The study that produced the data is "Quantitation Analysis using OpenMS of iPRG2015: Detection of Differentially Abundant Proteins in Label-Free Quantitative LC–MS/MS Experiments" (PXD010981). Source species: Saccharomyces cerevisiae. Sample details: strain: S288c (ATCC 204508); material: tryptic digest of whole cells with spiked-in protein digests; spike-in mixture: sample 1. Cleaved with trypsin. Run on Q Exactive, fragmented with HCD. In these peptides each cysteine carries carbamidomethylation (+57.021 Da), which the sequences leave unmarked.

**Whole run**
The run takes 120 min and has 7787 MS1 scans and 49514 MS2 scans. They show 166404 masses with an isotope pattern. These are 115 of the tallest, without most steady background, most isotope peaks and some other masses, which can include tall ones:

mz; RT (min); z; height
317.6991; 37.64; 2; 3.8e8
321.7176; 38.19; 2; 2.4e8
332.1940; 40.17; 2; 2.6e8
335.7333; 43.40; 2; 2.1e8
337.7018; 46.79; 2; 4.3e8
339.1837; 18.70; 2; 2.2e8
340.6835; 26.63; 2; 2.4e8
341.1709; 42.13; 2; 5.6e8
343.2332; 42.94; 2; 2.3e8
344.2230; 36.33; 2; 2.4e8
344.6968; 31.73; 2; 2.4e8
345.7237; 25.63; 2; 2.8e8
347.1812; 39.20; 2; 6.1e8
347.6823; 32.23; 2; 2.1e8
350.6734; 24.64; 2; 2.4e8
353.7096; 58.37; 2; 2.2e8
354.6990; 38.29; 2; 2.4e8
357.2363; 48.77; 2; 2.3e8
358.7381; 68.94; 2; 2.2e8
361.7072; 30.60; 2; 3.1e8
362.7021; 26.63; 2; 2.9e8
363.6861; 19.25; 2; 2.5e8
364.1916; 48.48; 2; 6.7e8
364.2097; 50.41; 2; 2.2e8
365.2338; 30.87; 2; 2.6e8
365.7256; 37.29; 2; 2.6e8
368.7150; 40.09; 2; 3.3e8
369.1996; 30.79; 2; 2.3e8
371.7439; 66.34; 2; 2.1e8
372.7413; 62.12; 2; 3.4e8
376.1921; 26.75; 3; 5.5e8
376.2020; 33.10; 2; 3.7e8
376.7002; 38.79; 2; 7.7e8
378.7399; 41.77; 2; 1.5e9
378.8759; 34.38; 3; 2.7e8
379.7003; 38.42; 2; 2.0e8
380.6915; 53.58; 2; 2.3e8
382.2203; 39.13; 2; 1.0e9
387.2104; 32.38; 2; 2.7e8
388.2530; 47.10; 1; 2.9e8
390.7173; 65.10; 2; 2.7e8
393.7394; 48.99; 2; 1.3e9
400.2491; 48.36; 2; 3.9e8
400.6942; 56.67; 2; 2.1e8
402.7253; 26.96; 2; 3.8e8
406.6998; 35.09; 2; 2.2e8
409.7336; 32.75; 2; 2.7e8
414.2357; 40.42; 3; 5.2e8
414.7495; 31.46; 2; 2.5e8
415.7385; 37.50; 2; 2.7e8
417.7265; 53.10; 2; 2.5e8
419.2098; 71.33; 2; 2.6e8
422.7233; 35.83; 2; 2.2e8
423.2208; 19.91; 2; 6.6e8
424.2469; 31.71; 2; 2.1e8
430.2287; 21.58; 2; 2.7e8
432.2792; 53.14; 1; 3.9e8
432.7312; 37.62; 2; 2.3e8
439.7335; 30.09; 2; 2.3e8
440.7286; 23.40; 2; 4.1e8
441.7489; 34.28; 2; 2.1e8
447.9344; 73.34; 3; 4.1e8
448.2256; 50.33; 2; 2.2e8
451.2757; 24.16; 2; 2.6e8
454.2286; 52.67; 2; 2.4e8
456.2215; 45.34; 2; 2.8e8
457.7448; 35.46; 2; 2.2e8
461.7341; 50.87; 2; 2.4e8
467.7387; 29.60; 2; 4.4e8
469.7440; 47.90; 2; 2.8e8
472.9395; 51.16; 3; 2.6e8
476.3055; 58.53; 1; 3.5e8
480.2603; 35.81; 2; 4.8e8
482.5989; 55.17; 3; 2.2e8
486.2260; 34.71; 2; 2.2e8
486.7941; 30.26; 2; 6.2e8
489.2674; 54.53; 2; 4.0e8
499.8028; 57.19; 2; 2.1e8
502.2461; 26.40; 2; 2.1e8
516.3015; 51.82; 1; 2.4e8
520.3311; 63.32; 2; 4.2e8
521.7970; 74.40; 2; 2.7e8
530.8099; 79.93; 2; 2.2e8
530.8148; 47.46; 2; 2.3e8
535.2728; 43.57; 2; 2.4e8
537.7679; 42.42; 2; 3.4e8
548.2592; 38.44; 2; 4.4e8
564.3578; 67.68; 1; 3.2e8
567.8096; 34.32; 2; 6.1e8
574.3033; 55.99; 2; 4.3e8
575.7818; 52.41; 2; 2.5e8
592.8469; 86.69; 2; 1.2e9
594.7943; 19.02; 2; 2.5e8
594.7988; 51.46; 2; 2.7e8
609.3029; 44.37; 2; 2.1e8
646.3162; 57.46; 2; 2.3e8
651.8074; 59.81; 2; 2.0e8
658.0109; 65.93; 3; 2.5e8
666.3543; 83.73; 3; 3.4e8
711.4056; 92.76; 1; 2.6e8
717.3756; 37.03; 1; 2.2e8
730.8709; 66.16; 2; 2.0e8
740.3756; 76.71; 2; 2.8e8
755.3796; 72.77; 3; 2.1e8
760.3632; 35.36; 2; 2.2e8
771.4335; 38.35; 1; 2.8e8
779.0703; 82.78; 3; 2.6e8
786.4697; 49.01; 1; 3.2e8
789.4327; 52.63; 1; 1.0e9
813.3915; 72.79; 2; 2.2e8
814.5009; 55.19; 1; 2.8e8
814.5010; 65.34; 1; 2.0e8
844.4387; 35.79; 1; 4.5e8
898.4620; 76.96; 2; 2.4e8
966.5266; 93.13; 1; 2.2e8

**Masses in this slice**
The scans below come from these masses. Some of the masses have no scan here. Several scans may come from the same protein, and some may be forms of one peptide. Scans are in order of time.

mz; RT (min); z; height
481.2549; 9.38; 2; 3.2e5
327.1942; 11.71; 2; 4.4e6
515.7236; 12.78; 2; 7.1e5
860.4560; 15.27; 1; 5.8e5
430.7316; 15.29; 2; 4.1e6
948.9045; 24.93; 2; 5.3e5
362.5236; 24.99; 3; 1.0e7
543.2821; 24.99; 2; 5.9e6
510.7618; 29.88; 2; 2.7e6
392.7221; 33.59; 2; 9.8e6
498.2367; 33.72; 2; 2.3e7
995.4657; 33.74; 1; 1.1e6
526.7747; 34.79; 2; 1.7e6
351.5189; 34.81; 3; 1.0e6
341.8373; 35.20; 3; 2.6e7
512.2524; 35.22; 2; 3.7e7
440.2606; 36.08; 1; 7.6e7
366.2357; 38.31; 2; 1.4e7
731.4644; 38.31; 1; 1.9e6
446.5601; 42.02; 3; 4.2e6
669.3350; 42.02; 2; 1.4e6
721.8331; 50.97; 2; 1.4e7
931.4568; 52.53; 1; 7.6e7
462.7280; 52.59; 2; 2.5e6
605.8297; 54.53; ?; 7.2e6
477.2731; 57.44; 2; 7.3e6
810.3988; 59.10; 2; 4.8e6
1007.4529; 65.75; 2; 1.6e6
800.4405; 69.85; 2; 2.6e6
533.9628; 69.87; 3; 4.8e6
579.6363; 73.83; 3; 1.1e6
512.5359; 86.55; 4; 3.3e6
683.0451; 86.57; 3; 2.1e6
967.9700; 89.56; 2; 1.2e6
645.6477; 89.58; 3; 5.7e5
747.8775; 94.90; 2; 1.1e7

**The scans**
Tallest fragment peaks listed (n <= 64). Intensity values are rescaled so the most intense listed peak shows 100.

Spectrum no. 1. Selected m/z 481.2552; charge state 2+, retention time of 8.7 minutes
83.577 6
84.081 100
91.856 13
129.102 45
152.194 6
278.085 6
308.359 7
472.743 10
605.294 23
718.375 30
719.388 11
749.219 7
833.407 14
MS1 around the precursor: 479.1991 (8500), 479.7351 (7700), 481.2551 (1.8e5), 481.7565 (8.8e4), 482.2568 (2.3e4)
What it could be:
1. KDLSTNQR | highly likely
From: Heat shock protein SSA1 (SSA1, P10591) (or a close relative)
Fragment ions: 605.294 = y5, 718.375 = y6, 833.407 = y7, 472.743 = parent-NH3++, 84.081 = K-NH3 immonium

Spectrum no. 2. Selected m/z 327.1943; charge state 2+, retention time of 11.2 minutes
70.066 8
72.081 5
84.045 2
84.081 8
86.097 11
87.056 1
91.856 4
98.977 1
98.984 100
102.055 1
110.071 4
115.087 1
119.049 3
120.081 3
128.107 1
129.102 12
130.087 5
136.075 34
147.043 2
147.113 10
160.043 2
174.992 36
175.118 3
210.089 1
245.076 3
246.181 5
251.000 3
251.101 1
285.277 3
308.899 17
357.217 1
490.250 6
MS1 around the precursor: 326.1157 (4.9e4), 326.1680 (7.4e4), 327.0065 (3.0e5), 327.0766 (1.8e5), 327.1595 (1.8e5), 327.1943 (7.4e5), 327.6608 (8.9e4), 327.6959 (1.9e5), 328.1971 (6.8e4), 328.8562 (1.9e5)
What it could be: no peptide assigned

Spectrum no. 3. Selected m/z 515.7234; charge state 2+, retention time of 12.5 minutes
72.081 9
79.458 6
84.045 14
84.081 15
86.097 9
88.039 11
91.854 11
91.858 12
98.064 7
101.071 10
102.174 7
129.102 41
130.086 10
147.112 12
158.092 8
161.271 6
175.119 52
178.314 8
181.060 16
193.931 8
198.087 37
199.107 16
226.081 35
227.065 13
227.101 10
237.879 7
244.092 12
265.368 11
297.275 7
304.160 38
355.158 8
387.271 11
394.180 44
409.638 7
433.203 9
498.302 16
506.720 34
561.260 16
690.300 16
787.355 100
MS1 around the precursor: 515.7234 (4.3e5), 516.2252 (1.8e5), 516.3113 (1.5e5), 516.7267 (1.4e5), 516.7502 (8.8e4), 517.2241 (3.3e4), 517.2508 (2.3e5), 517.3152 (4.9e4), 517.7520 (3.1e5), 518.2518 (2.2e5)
What it could be:
1. QDPEQEER | almost certain
From: Cell division control protein 3 (CDC3, P32457)
Fragment ions: 175.119 = y1, 304.160 = y2, 433.203 = y3, 561.260 = y4, 690.300 = y5, 787.355 = y6, 394.180 = y6++, 244.092 = b2, 158.092 = y1-NH3, 226.081 = b2-H2O, 227.065 = b2-NH3, 101.071 = a1, 506.720 = parent-H2O++, 199.107 = internal PE-CO, 227.101 = internal PE, 355.158 = internal PEQ, 84.045 = E-H2O immonium, 88.039 = D immonium

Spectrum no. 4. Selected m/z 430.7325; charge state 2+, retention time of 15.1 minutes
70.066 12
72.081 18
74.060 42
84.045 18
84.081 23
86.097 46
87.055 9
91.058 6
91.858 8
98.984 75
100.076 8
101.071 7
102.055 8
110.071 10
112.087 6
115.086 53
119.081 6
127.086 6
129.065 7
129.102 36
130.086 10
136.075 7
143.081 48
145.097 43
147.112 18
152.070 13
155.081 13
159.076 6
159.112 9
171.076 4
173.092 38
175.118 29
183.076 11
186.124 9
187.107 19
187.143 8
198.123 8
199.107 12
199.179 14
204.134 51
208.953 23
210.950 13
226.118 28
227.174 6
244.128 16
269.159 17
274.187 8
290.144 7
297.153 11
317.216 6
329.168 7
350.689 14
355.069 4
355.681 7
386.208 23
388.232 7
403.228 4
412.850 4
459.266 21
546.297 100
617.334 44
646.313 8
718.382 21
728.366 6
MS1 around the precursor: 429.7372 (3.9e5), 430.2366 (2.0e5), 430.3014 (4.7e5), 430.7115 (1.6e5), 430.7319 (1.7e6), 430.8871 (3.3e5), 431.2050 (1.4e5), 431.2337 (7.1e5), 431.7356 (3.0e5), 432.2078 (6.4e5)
What it could be:
1. AATASANVR | almost certain
From: Eukaryotic translation initiation factor 5 (TIF5, P38431)
Fragment ions: 175.118 = y1, 274.187 = y2, 388.232 = y3, 459.266 = y4, 546.297 = y5, 617.334 = y6, 718.382 = y7, 143.081 = b2, 244.128 = b3, 350.689 = y7-H2O++, 386.208 = y8-H2O++, 226.118 = b3-H2O, 297.153 = b4-H2O, 115.086 = a2, 72.081 = V immonium, 74.060 = T immonium, 87.055 = N immonium, 112.087 = R-NH3 immonium

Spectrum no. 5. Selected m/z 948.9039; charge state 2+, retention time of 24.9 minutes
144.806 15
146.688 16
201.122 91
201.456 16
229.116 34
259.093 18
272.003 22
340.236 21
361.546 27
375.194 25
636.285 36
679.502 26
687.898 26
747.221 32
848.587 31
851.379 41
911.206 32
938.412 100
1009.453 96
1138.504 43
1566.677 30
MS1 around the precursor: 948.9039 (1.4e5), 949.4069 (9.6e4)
What it could be:
1. DIEEGTNEASSQSSSNNK | highly likely
From: Large ribosomal subunit protein mL50 (MRPL13, Q02204)
Fragment ions: 375.194 = y3, 636.285 = y6, 851.379 = y8, 938.412 = y9, 1009.453 = y10, 1138.504 = y11, 229.116 = b2, 201.122 = a2

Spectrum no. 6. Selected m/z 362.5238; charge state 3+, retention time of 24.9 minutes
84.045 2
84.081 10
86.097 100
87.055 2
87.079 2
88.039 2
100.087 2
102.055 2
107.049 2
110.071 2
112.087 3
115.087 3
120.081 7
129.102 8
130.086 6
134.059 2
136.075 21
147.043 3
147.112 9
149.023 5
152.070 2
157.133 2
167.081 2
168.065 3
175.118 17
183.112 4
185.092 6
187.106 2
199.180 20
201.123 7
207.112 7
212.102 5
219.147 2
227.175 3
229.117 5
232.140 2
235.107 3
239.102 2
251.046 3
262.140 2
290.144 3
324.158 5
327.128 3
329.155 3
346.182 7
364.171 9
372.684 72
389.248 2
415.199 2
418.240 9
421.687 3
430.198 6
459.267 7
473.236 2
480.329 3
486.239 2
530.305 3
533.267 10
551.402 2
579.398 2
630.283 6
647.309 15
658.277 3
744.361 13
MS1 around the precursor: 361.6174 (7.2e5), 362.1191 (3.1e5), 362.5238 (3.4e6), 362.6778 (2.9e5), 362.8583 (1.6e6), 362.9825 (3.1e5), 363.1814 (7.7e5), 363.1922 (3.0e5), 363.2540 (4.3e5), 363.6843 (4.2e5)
What it could be:
1. LLDPNDKDR | almost certain
From: Dihydroxyacetone kinase 1 (DAK1, P54838)
Fragment ions: 175.118 = y1, 290.144 = y2, 418.240 = y3, 533.267 = y4, 647.309 = y5, 324.158 = y5++, 744.361 = y6, 372.684 = y6++, 430.198 = y7++, 227.175 = b2, 630.283 = y5-NH3, 364.171 = y6-NH3++, 421.687 = y7-NH3++, 199.180 = a2, 201.123 = internal LD-CO, 212.102 = internal PN, 229.117 = internal LD, 327.128 = internal DPN, 84.081 = K-NH3 immonium, 86.097 = L/I immonium, 87.055 = N immonium, 88.039 = D immonium, 112.087 = R-NH3 immonium

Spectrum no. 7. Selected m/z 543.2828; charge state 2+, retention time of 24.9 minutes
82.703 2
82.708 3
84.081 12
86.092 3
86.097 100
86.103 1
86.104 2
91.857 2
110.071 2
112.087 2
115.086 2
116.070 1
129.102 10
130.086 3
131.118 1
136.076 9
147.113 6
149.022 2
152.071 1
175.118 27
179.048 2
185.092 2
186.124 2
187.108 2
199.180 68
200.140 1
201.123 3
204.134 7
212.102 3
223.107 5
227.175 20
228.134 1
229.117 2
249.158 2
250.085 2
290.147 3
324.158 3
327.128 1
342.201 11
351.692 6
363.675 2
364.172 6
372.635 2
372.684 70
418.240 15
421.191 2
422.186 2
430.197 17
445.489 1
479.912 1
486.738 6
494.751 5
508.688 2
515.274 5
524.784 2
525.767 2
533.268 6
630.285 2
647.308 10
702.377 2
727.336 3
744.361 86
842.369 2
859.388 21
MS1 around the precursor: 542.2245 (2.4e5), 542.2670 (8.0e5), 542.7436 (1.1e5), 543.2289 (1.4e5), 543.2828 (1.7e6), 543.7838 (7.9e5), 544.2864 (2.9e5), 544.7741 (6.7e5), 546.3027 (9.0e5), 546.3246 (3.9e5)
Same neutral mass as scan 6, at another charge and at about the same time. Shared peaks include scan 6's y2, y3, y4, y5, y5++, y6, y6++ and y7++.
What it could be:
1. LLDPNDKDR | almost certain
From: Dihydroxyacetone kinase 1 (DAK1, P54838)
Fragment ions: 175.118 = y1, 290.147 = y2, 418.240 = y3, 533.268 = y4, 647.308 = y5, 324.158 = y5++, 744.361 = y6, 372.684 = y6++, 859.388 = y7, 430.197 = y7++, 486.738 = y8++, 227.175 = b2, 342.201 = b3, 630.285 = y5-NH3, 727.336 = y6-NH3, 363.675 = y6-H2O++, 364.172 = y6-NH3++, 842.369 = y7-NH3, 421.191 = y7-H2O++, 199.180 = a2, 201.123 = internal LD-CO, 212.102 = internal PN, 229.117 = internal LD, 327.128 = internal DPN, 84.081 = K-NH3 immonium, 86.097 = L/I immonium, 112.087 = R-NH3 immonium

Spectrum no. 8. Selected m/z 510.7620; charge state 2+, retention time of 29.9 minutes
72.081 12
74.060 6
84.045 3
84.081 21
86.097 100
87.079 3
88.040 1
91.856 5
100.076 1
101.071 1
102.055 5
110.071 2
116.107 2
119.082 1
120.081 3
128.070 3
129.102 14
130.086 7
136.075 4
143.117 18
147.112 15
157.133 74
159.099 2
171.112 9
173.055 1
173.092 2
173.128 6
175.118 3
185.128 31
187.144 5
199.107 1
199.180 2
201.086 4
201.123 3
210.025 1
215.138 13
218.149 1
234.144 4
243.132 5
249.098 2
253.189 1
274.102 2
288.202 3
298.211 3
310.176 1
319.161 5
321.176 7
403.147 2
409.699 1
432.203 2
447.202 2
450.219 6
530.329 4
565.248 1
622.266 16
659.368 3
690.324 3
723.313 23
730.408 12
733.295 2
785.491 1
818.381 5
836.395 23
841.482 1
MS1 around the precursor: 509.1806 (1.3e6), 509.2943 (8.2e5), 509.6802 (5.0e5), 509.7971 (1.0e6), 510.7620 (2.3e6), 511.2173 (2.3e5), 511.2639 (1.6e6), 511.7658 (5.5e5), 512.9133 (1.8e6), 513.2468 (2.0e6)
What it could be:
1. AILTGDESSK | almost certain
From: Heat shock protein SSA1 (SSA1, P10591) (or a close relative)
Fragment ions: 147.112 = y1, 234.144 = y2, 321.176 = y3, 450.219 = y4, 565.248 = y5, 622.266 = y6, 723.313 = y7, 836.395 = y8, 185.128 = b2, 298.211 = b3, 129.102 = y1-H2O, 130.086 = y1-NH3, 818.381 = y8-H2O, 409.699 = y8-H2O++, 157.133 = a2, 173.055 = internal GD, 187.144 = internal LT-CO, 215.138 = internal LT, 274.102 = internal TGD, 403.147 = internal TGDE, 74.060 = T immonium, 84.045 = E-H2O immonium, 84.081 = K-NH3 immonium, 86.097 = L/I immonium, 88.040 = D immonium, 102.055 = E immonium

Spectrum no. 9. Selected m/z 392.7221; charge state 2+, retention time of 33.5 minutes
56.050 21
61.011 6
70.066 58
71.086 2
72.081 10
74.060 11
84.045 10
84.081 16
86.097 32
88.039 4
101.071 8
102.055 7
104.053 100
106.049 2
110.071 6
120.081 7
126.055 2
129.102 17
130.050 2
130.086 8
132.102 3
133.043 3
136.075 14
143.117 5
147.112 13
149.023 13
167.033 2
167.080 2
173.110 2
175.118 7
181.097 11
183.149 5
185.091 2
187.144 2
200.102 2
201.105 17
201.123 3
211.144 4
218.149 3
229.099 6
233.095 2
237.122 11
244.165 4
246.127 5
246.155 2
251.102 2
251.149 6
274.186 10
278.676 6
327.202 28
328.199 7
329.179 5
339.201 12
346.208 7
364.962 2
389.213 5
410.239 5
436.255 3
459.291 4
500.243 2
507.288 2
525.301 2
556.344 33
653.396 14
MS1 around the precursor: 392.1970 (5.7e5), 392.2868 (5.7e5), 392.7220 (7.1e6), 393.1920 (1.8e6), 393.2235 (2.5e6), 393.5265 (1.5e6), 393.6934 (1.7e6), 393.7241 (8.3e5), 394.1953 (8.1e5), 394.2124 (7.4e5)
What it could be:
1. MPPIQAK | almost certain
From: Eukaryotic translation initiation factor 5 (TIF5, P38431)
Fragment ions: 147.112 = y1, 218.149 = y2, 346.208 = y3, 459.291 = y4, 556.344 = y5, 278.676 = y5++, 653.396 = y6, 327.202 = y6++, 229.099 = b2, 129.102 = y1-H2O, 130.086 = y1-NH3, 201.123 = y2-NH3, 328.199 = y3-H2O, 329.179 = y3-NH3, 201.105 = a2, 183.149 = internal PI-CO, 200.102 = internal QA, 211.144 = internal PI, 339.201 = internal PIQ, 410.239 = internal PIQA, 436.255 = internal PPIQ, 507.288 = internal PPIQA, 70.066 = P immonium, 84.045 = Q-NH3 immonium, 84.081 = K-NH3 immonium, 86.097 = L/I immonium, 101.071 = Q immonium, 104.053 = M immonium

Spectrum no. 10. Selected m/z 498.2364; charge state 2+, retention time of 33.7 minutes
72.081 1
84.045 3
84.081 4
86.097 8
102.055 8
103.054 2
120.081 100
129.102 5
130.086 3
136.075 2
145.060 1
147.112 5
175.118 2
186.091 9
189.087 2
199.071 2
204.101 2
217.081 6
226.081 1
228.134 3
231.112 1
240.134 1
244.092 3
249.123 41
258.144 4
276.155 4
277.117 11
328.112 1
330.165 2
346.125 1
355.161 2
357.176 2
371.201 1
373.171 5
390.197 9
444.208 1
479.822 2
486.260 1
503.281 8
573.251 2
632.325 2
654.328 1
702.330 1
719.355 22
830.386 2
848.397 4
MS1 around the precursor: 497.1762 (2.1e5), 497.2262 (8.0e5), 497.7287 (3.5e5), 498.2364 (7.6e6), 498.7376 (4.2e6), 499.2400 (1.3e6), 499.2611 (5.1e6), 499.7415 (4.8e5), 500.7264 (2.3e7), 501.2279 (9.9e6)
What it could be:
1. FESELNEK | almost certain
From: Dihydroxyacetone kinase 1 (DAK1, P54838)
Fragment ions: 147.112 = y1, 276.155 = y2, 390.197 = y3, 503.281 = y4, 632.325 = y5, 719.355 = y6, 848.397 = y7, 277.117 = b2, 129.102 = y1-H2O, 130.086 = y1-NH3, 258.144 = y2-H2O, 373.171 = y3-NH3, 702.330 = y6-NH3, 830.386 = y7-H2O, 249.123 = a2, 189.087 = internal ES-CO, 199.071 = internal ES-H2O, 217.081 = internal ES, 226.081 = internal NE-H2O, 228.134 = internal LN, 244.092 = internal NE, 328.112 = internal ESE-H2O, 330.165 = internal SEL, 346.125 = internal ESE, 357.176 = internal ELN, 444.208 = internal SELN, 84.045 = E-H2O immonium, 84.081 = K-NH3 immonium, 86.097 = L/I immonium, 102.055 = E immonium, 120.081 = F immonium

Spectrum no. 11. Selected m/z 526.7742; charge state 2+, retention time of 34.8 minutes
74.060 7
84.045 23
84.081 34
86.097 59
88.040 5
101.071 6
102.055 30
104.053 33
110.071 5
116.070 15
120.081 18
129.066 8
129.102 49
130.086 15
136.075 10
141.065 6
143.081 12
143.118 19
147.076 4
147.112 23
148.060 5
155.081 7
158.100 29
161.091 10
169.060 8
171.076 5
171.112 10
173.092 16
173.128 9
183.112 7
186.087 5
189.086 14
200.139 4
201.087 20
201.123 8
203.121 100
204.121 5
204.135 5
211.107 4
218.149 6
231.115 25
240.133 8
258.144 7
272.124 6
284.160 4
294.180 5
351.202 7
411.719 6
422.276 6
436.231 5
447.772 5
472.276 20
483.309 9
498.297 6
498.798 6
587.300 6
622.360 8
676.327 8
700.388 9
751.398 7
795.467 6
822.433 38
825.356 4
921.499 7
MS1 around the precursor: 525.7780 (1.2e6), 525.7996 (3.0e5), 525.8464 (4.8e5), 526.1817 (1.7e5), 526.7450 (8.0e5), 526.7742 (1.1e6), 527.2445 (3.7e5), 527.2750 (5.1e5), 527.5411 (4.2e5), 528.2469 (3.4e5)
What it could be:
1. MVAEAEKFK | almost certain
From: Heat shock protein SSA1 (SSA1, P10591) (or a close relative)
Fragment ions: 147.112 = y1, 294.180 = y2, 422.276 = y3, 622.360 = y5, 751.398 = y6, 822.433 = y7, 411.719 = y7++, 921.499 = y8, 231.115 = b2, 129.102 = y1-H2O, 130.086 = y1-NH3, 203.121 = a2, 272.124 = internal AEA, 84.045 = E-H2O immonium, 84.081 = K-NH3 immonium, 102.055 = E immonium, 104.053 = M immonium, 120.081 = F immonium

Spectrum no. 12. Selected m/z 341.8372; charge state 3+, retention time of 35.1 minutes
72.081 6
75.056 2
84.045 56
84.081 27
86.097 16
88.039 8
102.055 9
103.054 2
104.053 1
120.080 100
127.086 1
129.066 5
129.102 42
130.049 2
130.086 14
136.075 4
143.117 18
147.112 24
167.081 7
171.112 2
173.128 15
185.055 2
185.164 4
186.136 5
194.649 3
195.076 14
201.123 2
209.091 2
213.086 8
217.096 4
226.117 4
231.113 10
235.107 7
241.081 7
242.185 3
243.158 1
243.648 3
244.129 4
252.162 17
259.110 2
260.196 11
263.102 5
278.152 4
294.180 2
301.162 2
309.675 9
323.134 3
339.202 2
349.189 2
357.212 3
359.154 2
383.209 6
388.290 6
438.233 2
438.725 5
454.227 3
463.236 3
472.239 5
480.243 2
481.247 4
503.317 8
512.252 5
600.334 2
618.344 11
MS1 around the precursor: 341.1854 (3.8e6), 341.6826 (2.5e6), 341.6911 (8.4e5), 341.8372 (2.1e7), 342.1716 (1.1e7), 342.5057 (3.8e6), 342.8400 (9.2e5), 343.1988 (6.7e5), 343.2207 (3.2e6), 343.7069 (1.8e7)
What it could be:
1. EEFDDKLK | almost certain
From: Heat shock protein SSA1 (SSA1, P10591)
Fragment ions: 147.112 = y1, 260.196 = y2, 388.290 = y3, 194.649 = y3++, 503.317 = y4, 252.162 = y4++, 618.344 = y5, 309.675 = y5++, 383.209 = y6++, 129.102 = y1-H2O, 130.086 = y1-NH3, 242.185 = y2-H2O, 186.136 = y3-NH3++, 243.158 = y4-H2O++, 243.648 = y4-NH3++, 600.334 = y5-H2O, 301.162 = y5-NH3++, 438.725 = y7-H2O++, 241.081 = b2-H2O, 102.055 = a1, 512.252 = parent++, 235.107 = internal FD-CO, 244.129 = internal DK, 263.102 = internal FD, 357.212 = internal DKL, 359.154 = internal DDK, 472.239 = internal DDKL, 84.045 = E-H2O immonium, 84.081 = K-NH3 immonium, 86.097 = L/I immonium, 88.039 = D immonium, 120.080 = F immonium

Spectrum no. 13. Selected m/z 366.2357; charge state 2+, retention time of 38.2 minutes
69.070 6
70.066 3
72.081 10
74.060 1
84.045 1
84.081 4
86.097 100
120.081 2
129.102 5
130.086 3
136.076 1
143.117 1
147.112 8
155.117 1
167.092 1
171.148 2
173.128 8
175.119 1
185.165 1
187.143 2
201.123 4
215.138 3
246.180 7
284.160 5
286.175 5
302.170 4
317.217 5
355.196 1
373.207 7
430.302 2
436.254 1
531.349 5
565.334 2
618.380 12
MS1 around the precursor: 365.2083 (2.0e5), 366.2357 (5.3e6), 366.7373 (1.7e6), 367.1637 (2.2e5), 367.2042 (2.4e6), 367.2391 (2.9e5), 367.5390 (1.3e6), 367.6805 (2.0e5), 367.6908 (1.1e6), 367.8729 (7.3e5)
What it could be:
1. ISTLAVK | almost certain
From: Cytochrome b-c1 complex subunit 2, mitochondrial (QCR2, P07257)
Fragment ions: 147.112 = y1, 246.180 = y2, 317.217 = y3, 430.302 = y4, 531.349 = y5, 618.380 = y6, 201.123 = b2, 302.170 = b3, 129.102 = y1-H2O, 130.086 = y1-NH3, 284.160 = b3-H2O, 173.128 = a2, 187.143 = internal TL-CO, 215.138 = internal TL, 286.175 = internal TLA, 373.207 = internal STLA, 72.081 = V immonium, 74.060 = T immonium, 84.081 = K-NH3 immonium, 86.097 = L/I immonium

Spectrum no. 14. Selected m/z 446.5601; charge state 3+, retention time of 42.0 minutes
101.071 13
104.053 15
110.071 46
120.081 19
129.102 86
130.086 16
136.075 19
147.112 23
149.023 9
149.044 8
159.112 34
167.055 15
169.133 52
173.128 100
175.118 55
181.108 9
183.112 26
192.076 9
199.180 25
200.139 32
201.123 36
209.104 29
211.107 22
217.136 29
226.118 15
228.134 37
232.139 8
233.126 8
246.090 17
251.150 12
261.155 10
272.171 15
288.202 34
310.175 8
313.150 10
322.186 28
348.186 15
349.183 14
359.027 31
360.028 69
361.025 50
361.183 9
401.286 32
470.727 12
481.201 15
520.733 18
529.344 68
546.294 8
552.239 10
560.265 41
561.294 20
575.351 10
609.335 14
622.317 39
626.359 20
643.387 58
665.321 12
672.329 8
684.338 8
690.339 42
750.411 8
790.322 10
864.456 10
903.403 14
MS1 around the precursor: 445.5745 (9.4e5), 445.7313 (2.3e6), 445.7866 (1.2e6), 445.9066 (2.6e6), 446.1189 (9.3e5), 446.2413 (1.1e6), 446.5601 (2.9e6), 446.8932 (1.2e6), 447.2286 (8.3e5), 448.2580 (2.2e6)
What it could be:
1. ILAHLDDPDSNK | highly likely
From: mRNA transport regulator MTR2 (MTR2, P34232)
Fragment ions: 147.112 = y1, 261.155 = y2, 348.186 = y3, 560.265 = y5, 790.322 = y7, 903.403 = y8, 520.733 = y9++, 129.102 = y1-H2O, 130.086 = y1-NH3, 199.180 = a2, 110.071 = H immonium

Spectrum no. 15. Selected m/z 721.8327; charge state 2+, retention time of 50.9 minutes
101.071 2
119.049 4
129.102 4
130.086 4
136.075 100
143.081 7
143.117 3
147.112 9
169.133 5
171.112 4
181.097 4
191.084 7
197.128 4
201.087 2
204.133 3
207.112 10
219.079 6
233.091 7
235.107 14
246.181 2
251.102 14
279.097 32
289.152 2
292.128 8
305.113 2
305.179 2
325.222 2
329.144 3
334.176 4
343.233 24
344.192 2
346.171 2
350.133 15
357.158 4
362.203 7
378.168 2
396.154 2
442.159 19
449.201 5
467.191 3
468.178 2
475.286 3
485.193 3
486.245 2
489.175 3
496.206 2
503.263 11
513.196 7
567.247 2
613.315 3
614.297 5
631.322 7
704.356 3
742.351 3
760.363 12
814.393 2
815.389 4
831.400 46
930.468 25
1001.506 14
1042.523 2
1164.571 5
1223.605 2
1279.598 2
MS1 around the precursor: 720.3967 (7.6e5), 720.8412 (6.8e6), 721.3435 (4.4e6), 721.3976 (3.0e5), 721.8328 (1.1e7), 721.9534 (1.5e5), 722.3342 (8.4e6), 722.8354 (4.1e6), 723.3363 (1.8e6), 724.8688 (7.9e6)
What it could be:
1. YDYAVAEQCPVK | almost certain
From: Cytochrome b-c1 complex subunit 2, mitochondrial (QCR2, P07257)
Fragment ions: 147.112 = y1, 246.181 = y2, 343.233 = y3, 503.263 = y4, 631.322 = y5, 760.363 = y6, 831.400 = y7, 930.468 = y8, 1001.506 = y9, 1164.571 = y10, 1279.598 = y11, 279.097 = b2, 442.159 = b3, 513.196 = b4, 129.102 = y1-H2O, 130.086 = y1-NH3, 325.222 = y3-H2O, 614.297 = y5-NH3, 742.351 = y6-H2O, 251.102 = a2, 143.117 = internal AV-CO, 169.133 = internal PV-CO, 171.112 = internal AV, 197.128 = internal PV, 201.087 = internal AE, 207.112 = internal YA-CO, 235.107 = internal YA, 329.144 = internal AEQ, 334.176 = internal YAV, 350.133 = internal DYA, 357.158 = internal CPV, 449.201 = internal DYAV, 489.175 = internal AEQC, 101.071 = Q immonium, 136.075 = Y immonium

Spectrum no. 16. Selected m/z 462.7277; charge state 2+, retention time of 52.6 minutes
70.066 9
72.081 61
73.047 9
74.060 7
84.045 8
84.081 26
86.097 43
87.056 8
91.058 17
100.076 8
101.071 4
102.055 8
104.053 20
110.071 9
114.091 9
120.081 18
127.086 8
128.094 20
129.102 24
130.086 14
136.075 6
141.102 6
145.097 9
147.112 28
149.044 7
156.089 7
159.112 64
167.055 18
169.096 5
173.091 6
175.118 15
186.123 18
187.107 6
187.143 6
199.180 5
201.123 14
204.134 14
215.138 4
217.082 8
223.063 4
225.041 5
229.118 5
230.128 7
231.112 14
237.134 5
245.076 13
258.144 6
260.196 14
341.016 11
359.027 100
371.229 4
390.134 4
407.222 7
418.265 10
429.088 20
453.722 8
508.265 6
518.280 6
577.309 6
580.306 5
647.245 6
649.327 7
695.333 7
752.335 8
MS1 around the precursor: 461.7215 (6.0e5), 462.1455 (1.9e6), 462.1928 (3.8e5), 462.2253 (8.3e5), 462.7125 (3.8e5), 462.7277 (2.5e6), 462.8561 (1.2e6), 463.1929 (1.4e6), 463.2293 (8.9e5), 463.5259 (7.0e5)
What it could be:
1. QFMEELK | more likely than not
From: Cell division control protein 3 (CDC3, P32457), if the peptide is right
Fragment ions: 147.112 = y1, 260.196 = y2, 518.280 = y4, 649.327 = y5, 129.102 = y1-H2O, 130.086 = y1-NH3, 371.229 = y3-H2O, 647.245 = b5-H2O, 101.071 = a1, 453.722 = parent-H2O++, 390.134 = internal MEE, 84.045 = E-H2O immonium, 84.081 = K-NH3 immonium, 86.097 = L/I immonium, 102.055 = E immonium, 104.053 = M immonium, 120.081 = F immonium

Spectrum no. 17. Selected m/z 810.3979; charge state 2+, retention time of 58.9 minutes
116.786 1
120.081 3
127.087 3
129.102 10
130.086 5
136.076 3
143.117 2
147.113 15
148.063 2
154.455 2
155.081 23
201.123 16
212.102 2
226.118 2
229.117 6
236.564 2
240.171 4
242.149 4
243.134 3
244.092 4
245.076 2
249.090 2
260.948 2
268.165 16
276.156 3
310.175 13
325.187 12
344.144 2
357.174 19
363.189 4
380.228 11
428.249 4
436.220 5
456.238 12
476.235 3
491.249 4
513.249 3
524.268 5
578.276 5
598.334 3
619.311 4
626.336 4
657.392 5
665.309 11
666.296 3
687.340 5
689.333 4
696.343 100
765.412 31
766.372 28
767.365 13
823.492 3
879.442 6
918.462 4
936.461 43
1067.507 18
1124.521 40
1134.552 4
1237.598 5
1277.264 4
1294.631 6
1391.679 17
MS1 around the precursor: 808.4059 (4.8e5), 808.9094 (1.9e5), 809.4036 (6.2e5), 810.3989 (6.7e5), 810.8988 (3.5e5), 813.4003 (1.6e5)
What it could be:
1. VEPGLGMGITSSQSEK | almost certain
From: Cell division control protein 3 (CDC3, P32457)
Fragment ions: 147.113 = y1, 276.156 = y2, 363.189 = y3, 491.249 = y4, 578.276 = y5, 665.309 = y6, 879.442 = y8, 936.461 = y9, 1067.507 = y10, 1124.521 = y11, 1237.598 = y12, 619.311 = y12++, 1294.631 = y13, 1391.679 = y14, 696.343 = y14++, 229.117 = b2, 129.102 = y1-H2O, 130.086 = y1-NH3, 918.462 = y9-H2O, 687.340 = y14-H2O++, 201.123 = a2, 127.087 = internal PG-CO, 155.081 = internal PG, 268.165 = internal PGL, 325.187 = internal PGLG, 513.249 = internal PGLGMG

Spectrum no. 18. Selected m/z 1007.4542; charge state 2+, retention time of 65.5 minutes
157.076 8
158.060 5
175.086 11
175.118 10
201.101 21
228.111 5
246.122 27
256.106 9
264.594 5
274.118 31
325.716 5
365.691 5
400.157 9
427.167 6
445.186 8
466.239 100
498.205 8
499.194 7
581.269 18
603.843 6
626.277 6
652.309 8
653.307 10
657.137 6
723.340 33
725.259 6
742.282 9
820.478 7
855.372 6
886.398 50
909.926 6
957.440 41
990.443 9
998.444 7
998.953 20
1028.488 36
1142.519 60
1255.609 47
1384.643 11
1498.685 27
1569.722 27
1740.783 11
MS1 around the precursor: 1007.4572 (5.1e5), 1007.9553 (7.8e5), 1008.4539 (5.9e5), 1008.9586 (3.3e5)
What it could be: not identified

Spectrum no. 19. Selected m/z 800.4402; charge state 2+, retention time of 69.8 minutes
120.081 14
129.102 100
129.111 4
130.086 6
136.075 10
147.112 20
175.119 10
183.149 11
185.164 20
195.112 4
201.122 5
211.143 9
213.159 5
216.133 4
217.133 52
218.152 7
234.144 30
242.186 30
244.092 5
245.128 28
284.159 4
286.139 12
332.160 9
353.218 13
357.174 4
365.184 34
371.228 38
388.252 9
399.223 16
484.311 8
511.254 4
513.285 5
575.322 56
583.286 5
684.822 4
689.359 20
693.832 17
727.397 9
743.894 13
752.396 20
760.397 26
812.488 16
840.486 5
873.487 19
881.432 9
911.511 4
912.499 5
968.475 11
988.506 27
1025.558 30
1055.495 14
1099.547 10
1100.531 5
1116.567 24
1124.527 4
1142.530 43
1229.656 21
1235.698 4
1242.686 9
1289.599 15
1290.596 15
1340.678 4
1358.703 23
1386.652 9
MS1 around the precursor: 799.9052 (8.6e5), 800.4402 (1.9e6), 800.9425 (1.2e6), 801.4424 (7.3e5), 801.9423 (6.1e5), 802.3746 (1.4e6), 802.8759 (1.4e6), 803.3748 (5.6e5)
What it could be:
1. LKELQDIANPIMSK | almost certain
From: Heat shock protein SSA1 (SSA1, P10591)
Fragment ions: 147.112 = y1, 234.144 = y2, 365.184 = y3, 575.322 = y5, 689.359 = y6, 760.397 = y7, 873.487 = y8, 988.506 = y9, 1116.567 = y10, 1229.656 = y11, 1358.703 = y12, 743.894 = y13++, 242.186 = b2, 371.228 = b3, 484.311 = b4, 727.397 = b6, 840.486 = b7, 911.511 = b8, 1025.558 = b9, 513.285 = b9++, 1235.698 = b11, 129.102 = y1-H2O, 130.086 = y1-NH3, 216.133 = y2-H2O, 1099.547 = y10-NH3, 1340.678 = y12-H2O, 353.218 = b3-H2O, 812.488 = a7, 183.149 = internal PI-CO, 211.143 = internal PI, 244.092 = internal QD, 332.160 = internal IMS, 357.174 = internal LQD

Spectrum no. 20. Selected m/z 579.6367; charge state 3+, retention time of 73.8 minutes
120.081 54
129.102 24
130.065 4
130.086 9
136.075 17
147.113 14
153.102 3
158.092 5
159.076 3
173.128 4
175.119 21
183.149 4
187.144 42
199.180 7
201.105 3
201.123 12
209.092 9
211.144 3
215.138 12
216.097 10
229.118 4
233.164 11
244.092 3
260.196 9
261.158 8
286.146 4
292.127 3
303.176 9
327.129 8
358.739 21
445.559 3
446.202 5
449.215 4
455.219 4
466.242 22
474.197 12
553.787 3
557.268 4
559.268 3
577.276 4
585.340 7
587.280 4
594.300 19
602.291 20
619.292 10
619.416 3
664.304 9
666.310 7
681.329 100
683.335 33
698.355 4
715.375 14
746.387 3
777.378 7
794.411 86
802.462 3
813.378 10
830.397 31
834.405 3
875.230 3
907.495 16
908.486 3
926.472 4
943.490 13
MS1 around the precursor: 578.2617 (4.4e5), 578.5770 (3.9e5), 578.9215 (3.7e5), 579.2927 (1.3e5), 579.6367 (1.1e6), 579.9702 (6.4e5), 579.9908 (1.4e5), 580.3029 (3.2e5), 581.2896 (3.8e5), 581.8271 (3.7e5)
What it could be:
1. DIKPDNFLISQYQR | almost certain
From: Casein kinase I homolog 3 (YCK3, P39962)
Fragment ions: 175.119 = y1, 303.176 = y2, 466.242 = y3, 594.300 = y4, 681.329 = y5, 794.411 = y6, 907.495 = y7, 229.118 = b2, 683.335 = b6, 830.397 = b7, 943.490 = b8, 158.092 = y1-NH3, 286.146 = y2-NH3, 449.215 = y3-NH3, 577.276 = y4-NH3, 664.304 = y5-NH3, 777.378 = y6-NH3, 746.387 = y12-NH3++, 666.310 = b6-NH3, 813.378 = b7-NH3, 926.472 = b8-NH3, 201.123 = a2, 216.097 = internal SQ, 233.164 = internal FL-CO, 261.158 = internal FL, 292.127 = internal QY, 327.129 = internal PDN, 474.197 = internal PDNF, 587.280 = internal PDNFL, 120.081 = F immonium, 136.075 = Y immonium

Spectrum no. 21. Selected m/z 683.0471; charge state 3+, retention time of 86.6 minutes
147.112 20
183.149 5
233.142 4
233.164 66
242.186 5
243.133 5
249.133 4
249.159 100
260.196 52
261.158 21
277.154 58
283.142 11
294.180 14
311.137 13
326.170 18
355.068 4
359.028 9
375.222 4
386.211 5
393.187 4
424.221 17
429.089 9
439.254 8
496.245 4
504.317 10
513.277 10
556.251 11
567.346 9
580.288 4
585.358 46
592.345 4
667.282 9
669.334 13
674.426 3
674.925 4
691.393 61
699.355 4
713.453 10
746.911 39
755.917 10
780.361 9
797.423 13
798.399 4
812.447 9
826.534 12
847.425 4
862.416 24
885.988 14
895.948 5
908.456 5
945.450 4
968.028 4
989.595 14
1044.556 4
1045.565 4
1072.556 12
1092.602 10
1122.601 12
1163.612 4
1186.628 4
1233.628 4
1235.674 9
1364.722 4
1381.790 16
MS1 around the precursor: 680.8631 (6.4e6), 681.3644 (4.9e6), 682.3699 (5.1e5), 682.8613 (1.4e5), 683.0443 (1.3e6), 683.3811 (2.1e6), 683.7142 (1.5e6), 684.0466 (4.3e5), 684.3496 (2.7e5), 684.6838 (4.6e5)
What it could be:
1. LYFIEPTGHYLKPLDLK | almost certain
From: Cell division control protein 3 (CDC3, P32457)
Fragment ions: 147.112 = y1, 260.196 = y2, 375.222 = y3, 585.358 = y5, 713.453 = y6, 826.534 = y7, 989.595 = y8, 592.345 = y10++, 1381.790 = y12, 691.393 = y12++, 755.917 = y13++, 885.988 = y15++, 277.154 = b2, 424.221 = b3, 242.186 = y2-H2O, 567.346 = y5-H2O, 746.911 = y13-H2O++, 249.159 = a2, 233.164 = internal FI-CO, 243.133 = internal IE, 261.158 = internal FI, 283.142 = internal YF-CO, 311.137 = internal YF, 326.170 = internal PLD, 393.187 = internal PTGH, 439.254 = internal PLDL, 556.251 = internal PTGHY, 669.334 = internal PTGHYL

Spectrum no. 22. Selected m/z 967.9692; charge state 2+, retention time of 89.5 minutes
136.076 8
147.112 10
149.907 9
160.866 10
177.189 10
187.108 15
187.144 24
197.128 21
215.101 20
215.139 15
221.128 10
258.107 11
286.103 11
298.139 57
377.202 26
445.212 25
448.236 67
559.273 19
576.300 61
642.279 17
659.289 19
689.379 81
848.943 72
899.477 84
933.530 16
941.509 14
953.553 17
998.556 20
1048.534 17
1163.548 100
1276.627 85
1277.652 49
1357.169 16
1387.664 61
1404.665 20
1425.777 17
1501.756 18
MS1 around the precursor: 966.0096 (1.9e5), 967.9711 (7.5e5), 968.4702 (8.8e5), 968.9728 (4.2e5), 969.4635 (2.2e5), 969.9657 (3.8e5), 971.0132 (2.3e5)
What it could be:
1. ITSDNQLDDMILQATEK | almost certain
From: Large ribosomal subunit protein mL50 (MRPL13, Q02204)
Fragment ions: 147.112 = y1, 377.202 = y3, 448.236 = y4, 576.300 = y5, 689.379 = y6, 1048.534 = y9, 1163.548 = y10, 1276.627 = y11, 215.139 = b2, 659.289 = b6, 559.273 = y5-NH3, 1387.664 = y12-NH3, 197.128 = b2-H2O, 642.279 = b6-NH3, 187.144 = a2

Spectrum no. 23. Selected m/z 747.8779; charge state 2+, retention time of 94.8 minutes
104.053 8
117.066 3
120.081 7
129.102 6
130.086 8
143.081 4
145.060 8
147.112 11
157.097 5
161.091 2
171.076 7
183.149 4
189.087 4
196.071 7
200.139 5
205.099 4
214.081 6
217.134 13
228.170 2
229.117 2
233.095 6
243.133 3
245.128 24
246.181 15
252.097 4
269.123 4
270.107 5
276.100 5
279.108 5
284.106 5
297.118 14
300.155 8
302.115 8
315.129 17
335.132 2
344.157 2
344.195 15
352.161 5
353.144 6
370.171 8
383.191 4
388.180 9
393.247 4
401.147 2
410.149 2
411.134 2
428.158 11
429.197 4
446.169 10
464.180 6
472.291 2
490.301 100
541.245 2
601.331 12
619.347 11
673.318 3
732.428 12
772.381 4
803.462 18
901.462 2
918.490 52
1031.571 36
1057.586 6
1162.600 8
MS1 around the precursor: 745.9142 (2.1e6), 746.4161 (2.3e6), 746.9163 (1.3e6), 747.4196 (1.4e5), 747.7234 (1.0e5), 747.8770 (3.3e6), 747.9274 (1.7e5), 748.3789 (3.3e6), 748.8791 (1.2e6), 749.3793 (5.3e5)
What it could be:
1. GSSTMIDALEPFVK | almost certain
From: Dihydroxyacetone kinase 1 (DAK1, P54838)
Fragment ions: 147.112 = y1, 246.181 = y2, 393.247 = y3, 490.301 = y4, 619.347 = y5, 732.428 = y6, 803.462 = y7, 918.490 = y8, 1031.571 = y9, 145.060 = b2, 464.180 = b5, 129.102 = y1-H2O, 130.086 = y1-NH3, 228.170 = y2-H2O, 472.291 = y4-H2O, 601.331 = y5-H2O, 901.462 = y8-NH3, 214.081 = b3-H2O, 315.129 = b4-H2O, 446.169 = b5-H2O, 117.066 = a2, 161.091 = internal ST-CO, 171.076 = internal ST-H2O, 189.087 = internal ST, 205.099 = internal TM-CO, 217.134 = internal PF-CO, 229.117 = internal ID, 233.095 = internal TM, 243.133 = internal LE, 245.128 = internal PF, 300.155 = internal IDA, 344.195 = internal PFV, 429.197 = internal DALE, 104.053 = M immonium, 120.081 = F immonium

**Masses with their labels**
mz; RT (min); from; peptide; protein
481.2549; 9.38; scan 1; KDLSTNQR; SSA1 (or a close relative)
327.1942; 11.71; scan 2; not assigned; -
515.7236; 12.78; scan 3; QDPEQEER; CDC3
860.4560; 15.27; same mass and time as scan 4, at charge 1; AATASANVR; TIF5
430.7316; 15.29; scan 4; AATASANVR; TIF5
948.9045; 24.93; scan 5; DIEEGTNEASSQSSSNNK; MRPL13
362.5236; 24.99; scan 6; LLDPNDKDR; DAK1
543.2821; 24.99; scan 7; LLDPNDKDR; DAK1
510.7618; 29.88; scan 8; AILTGDESSK; SSA1 (or a close relative)
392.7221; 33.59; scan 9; MPPIQAK; TIF5
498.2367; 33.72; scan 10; FESELNEK; DAK1
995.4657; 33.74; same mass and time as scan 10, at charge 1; FESELNEK; DAK1
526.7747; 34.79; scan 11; MVAEAEKFK; SSA1 (or a close relative)
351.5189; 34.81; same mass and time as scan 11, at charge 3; MVAEAEKFK; SSA1 (or a close relative)
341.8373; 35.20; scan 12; EEFDDKLK; SSA1
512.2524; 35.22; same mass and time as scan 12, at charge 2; EEFDDKLK; SSA1
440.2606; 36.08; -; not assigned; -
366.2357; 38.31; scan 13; ISTLAVK; QCR2
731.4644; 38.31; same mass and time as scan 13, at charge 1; ISTLAVK; QCR2
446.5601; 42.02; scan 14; ILAHLDDPDSNK; MTR2
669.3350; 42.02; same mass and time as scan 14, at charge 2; ILAHLDDPDSNK; MTR2
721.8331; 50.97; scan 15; YDYAVAEQCPVK; QCR2
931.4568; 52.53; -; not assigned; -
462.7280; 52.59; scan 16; QFMEELK (uncertain); CDC3, if the peptide is right
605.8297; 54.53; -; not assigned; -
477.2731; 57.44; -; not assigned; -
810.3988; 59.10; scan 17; VEPGLGMGITSSQSEK; CDC3
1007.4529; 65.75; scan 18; not assigned; -
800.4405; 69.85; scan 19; LKELQDIANPIMSK; SSA1
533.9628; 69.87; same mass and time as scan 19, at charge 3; LKELQDIANPIMSK; SSA1
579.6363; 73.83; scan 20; DIKPDNFLISQYQR; YCK3
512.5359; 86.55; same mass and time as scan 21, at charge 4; LYFIEPTGHYLKPLDLK; CDC3
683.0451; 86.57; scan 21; LYFIEPTGHYLKPLDLK; CDC3
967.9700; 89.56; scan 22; ITSDNQLDDMILQATEK; MRPL13
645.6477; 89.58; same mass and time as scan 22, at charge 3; ITSDNQLDDMILQATEK; MRPL13
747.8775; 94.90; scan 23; GSSTMIDALEPFVK; DAK1

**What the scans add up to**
- Scans 1, 8, 11, 12 and 19: 5 peptides of Heat shock protein SSA1 (SSA1, P10591). These scans cover residues 248-255, 375-384, 515-523 and 585-604 of its 642 residues. 3 of the peptides could also come from a close relative.
- Scans 3, 17 and 21: 3 peptides of Cell division control protein 3 (CDC3, P32457). These scans cover residues 12-19, 64-79 and 254-270 of its 520 residues. Scan 16 may belong here too.
- Scans 4 and 9: 2 peptides of Eukaryotic translation initiation factor 5 (TIF5, P38431). These scans cover residues 18-24 and 157-165 of its 405 residues.
- Scans 5 and 22: 2 peptides of Large ribosomal subunit protein mL50 (MRPL13, Q02204). These scans cover residues 64-81 and 123-139 of its 264 residues.
- Scans 6, 7, 10 and 23: 3 peptides of Dihydroxyacetone kinase 1 (DAK1, P54838). These scans cover residues 204-211, 246-254 and 511-524 of its 584 residues.
- Scans 13 and 15: 2 peptides of Cytochrome b-c1 complex subunit 2, mitochondrial (QCR2, P07257). These scans cover residues 28-34 and 129-140 of its 368 residues.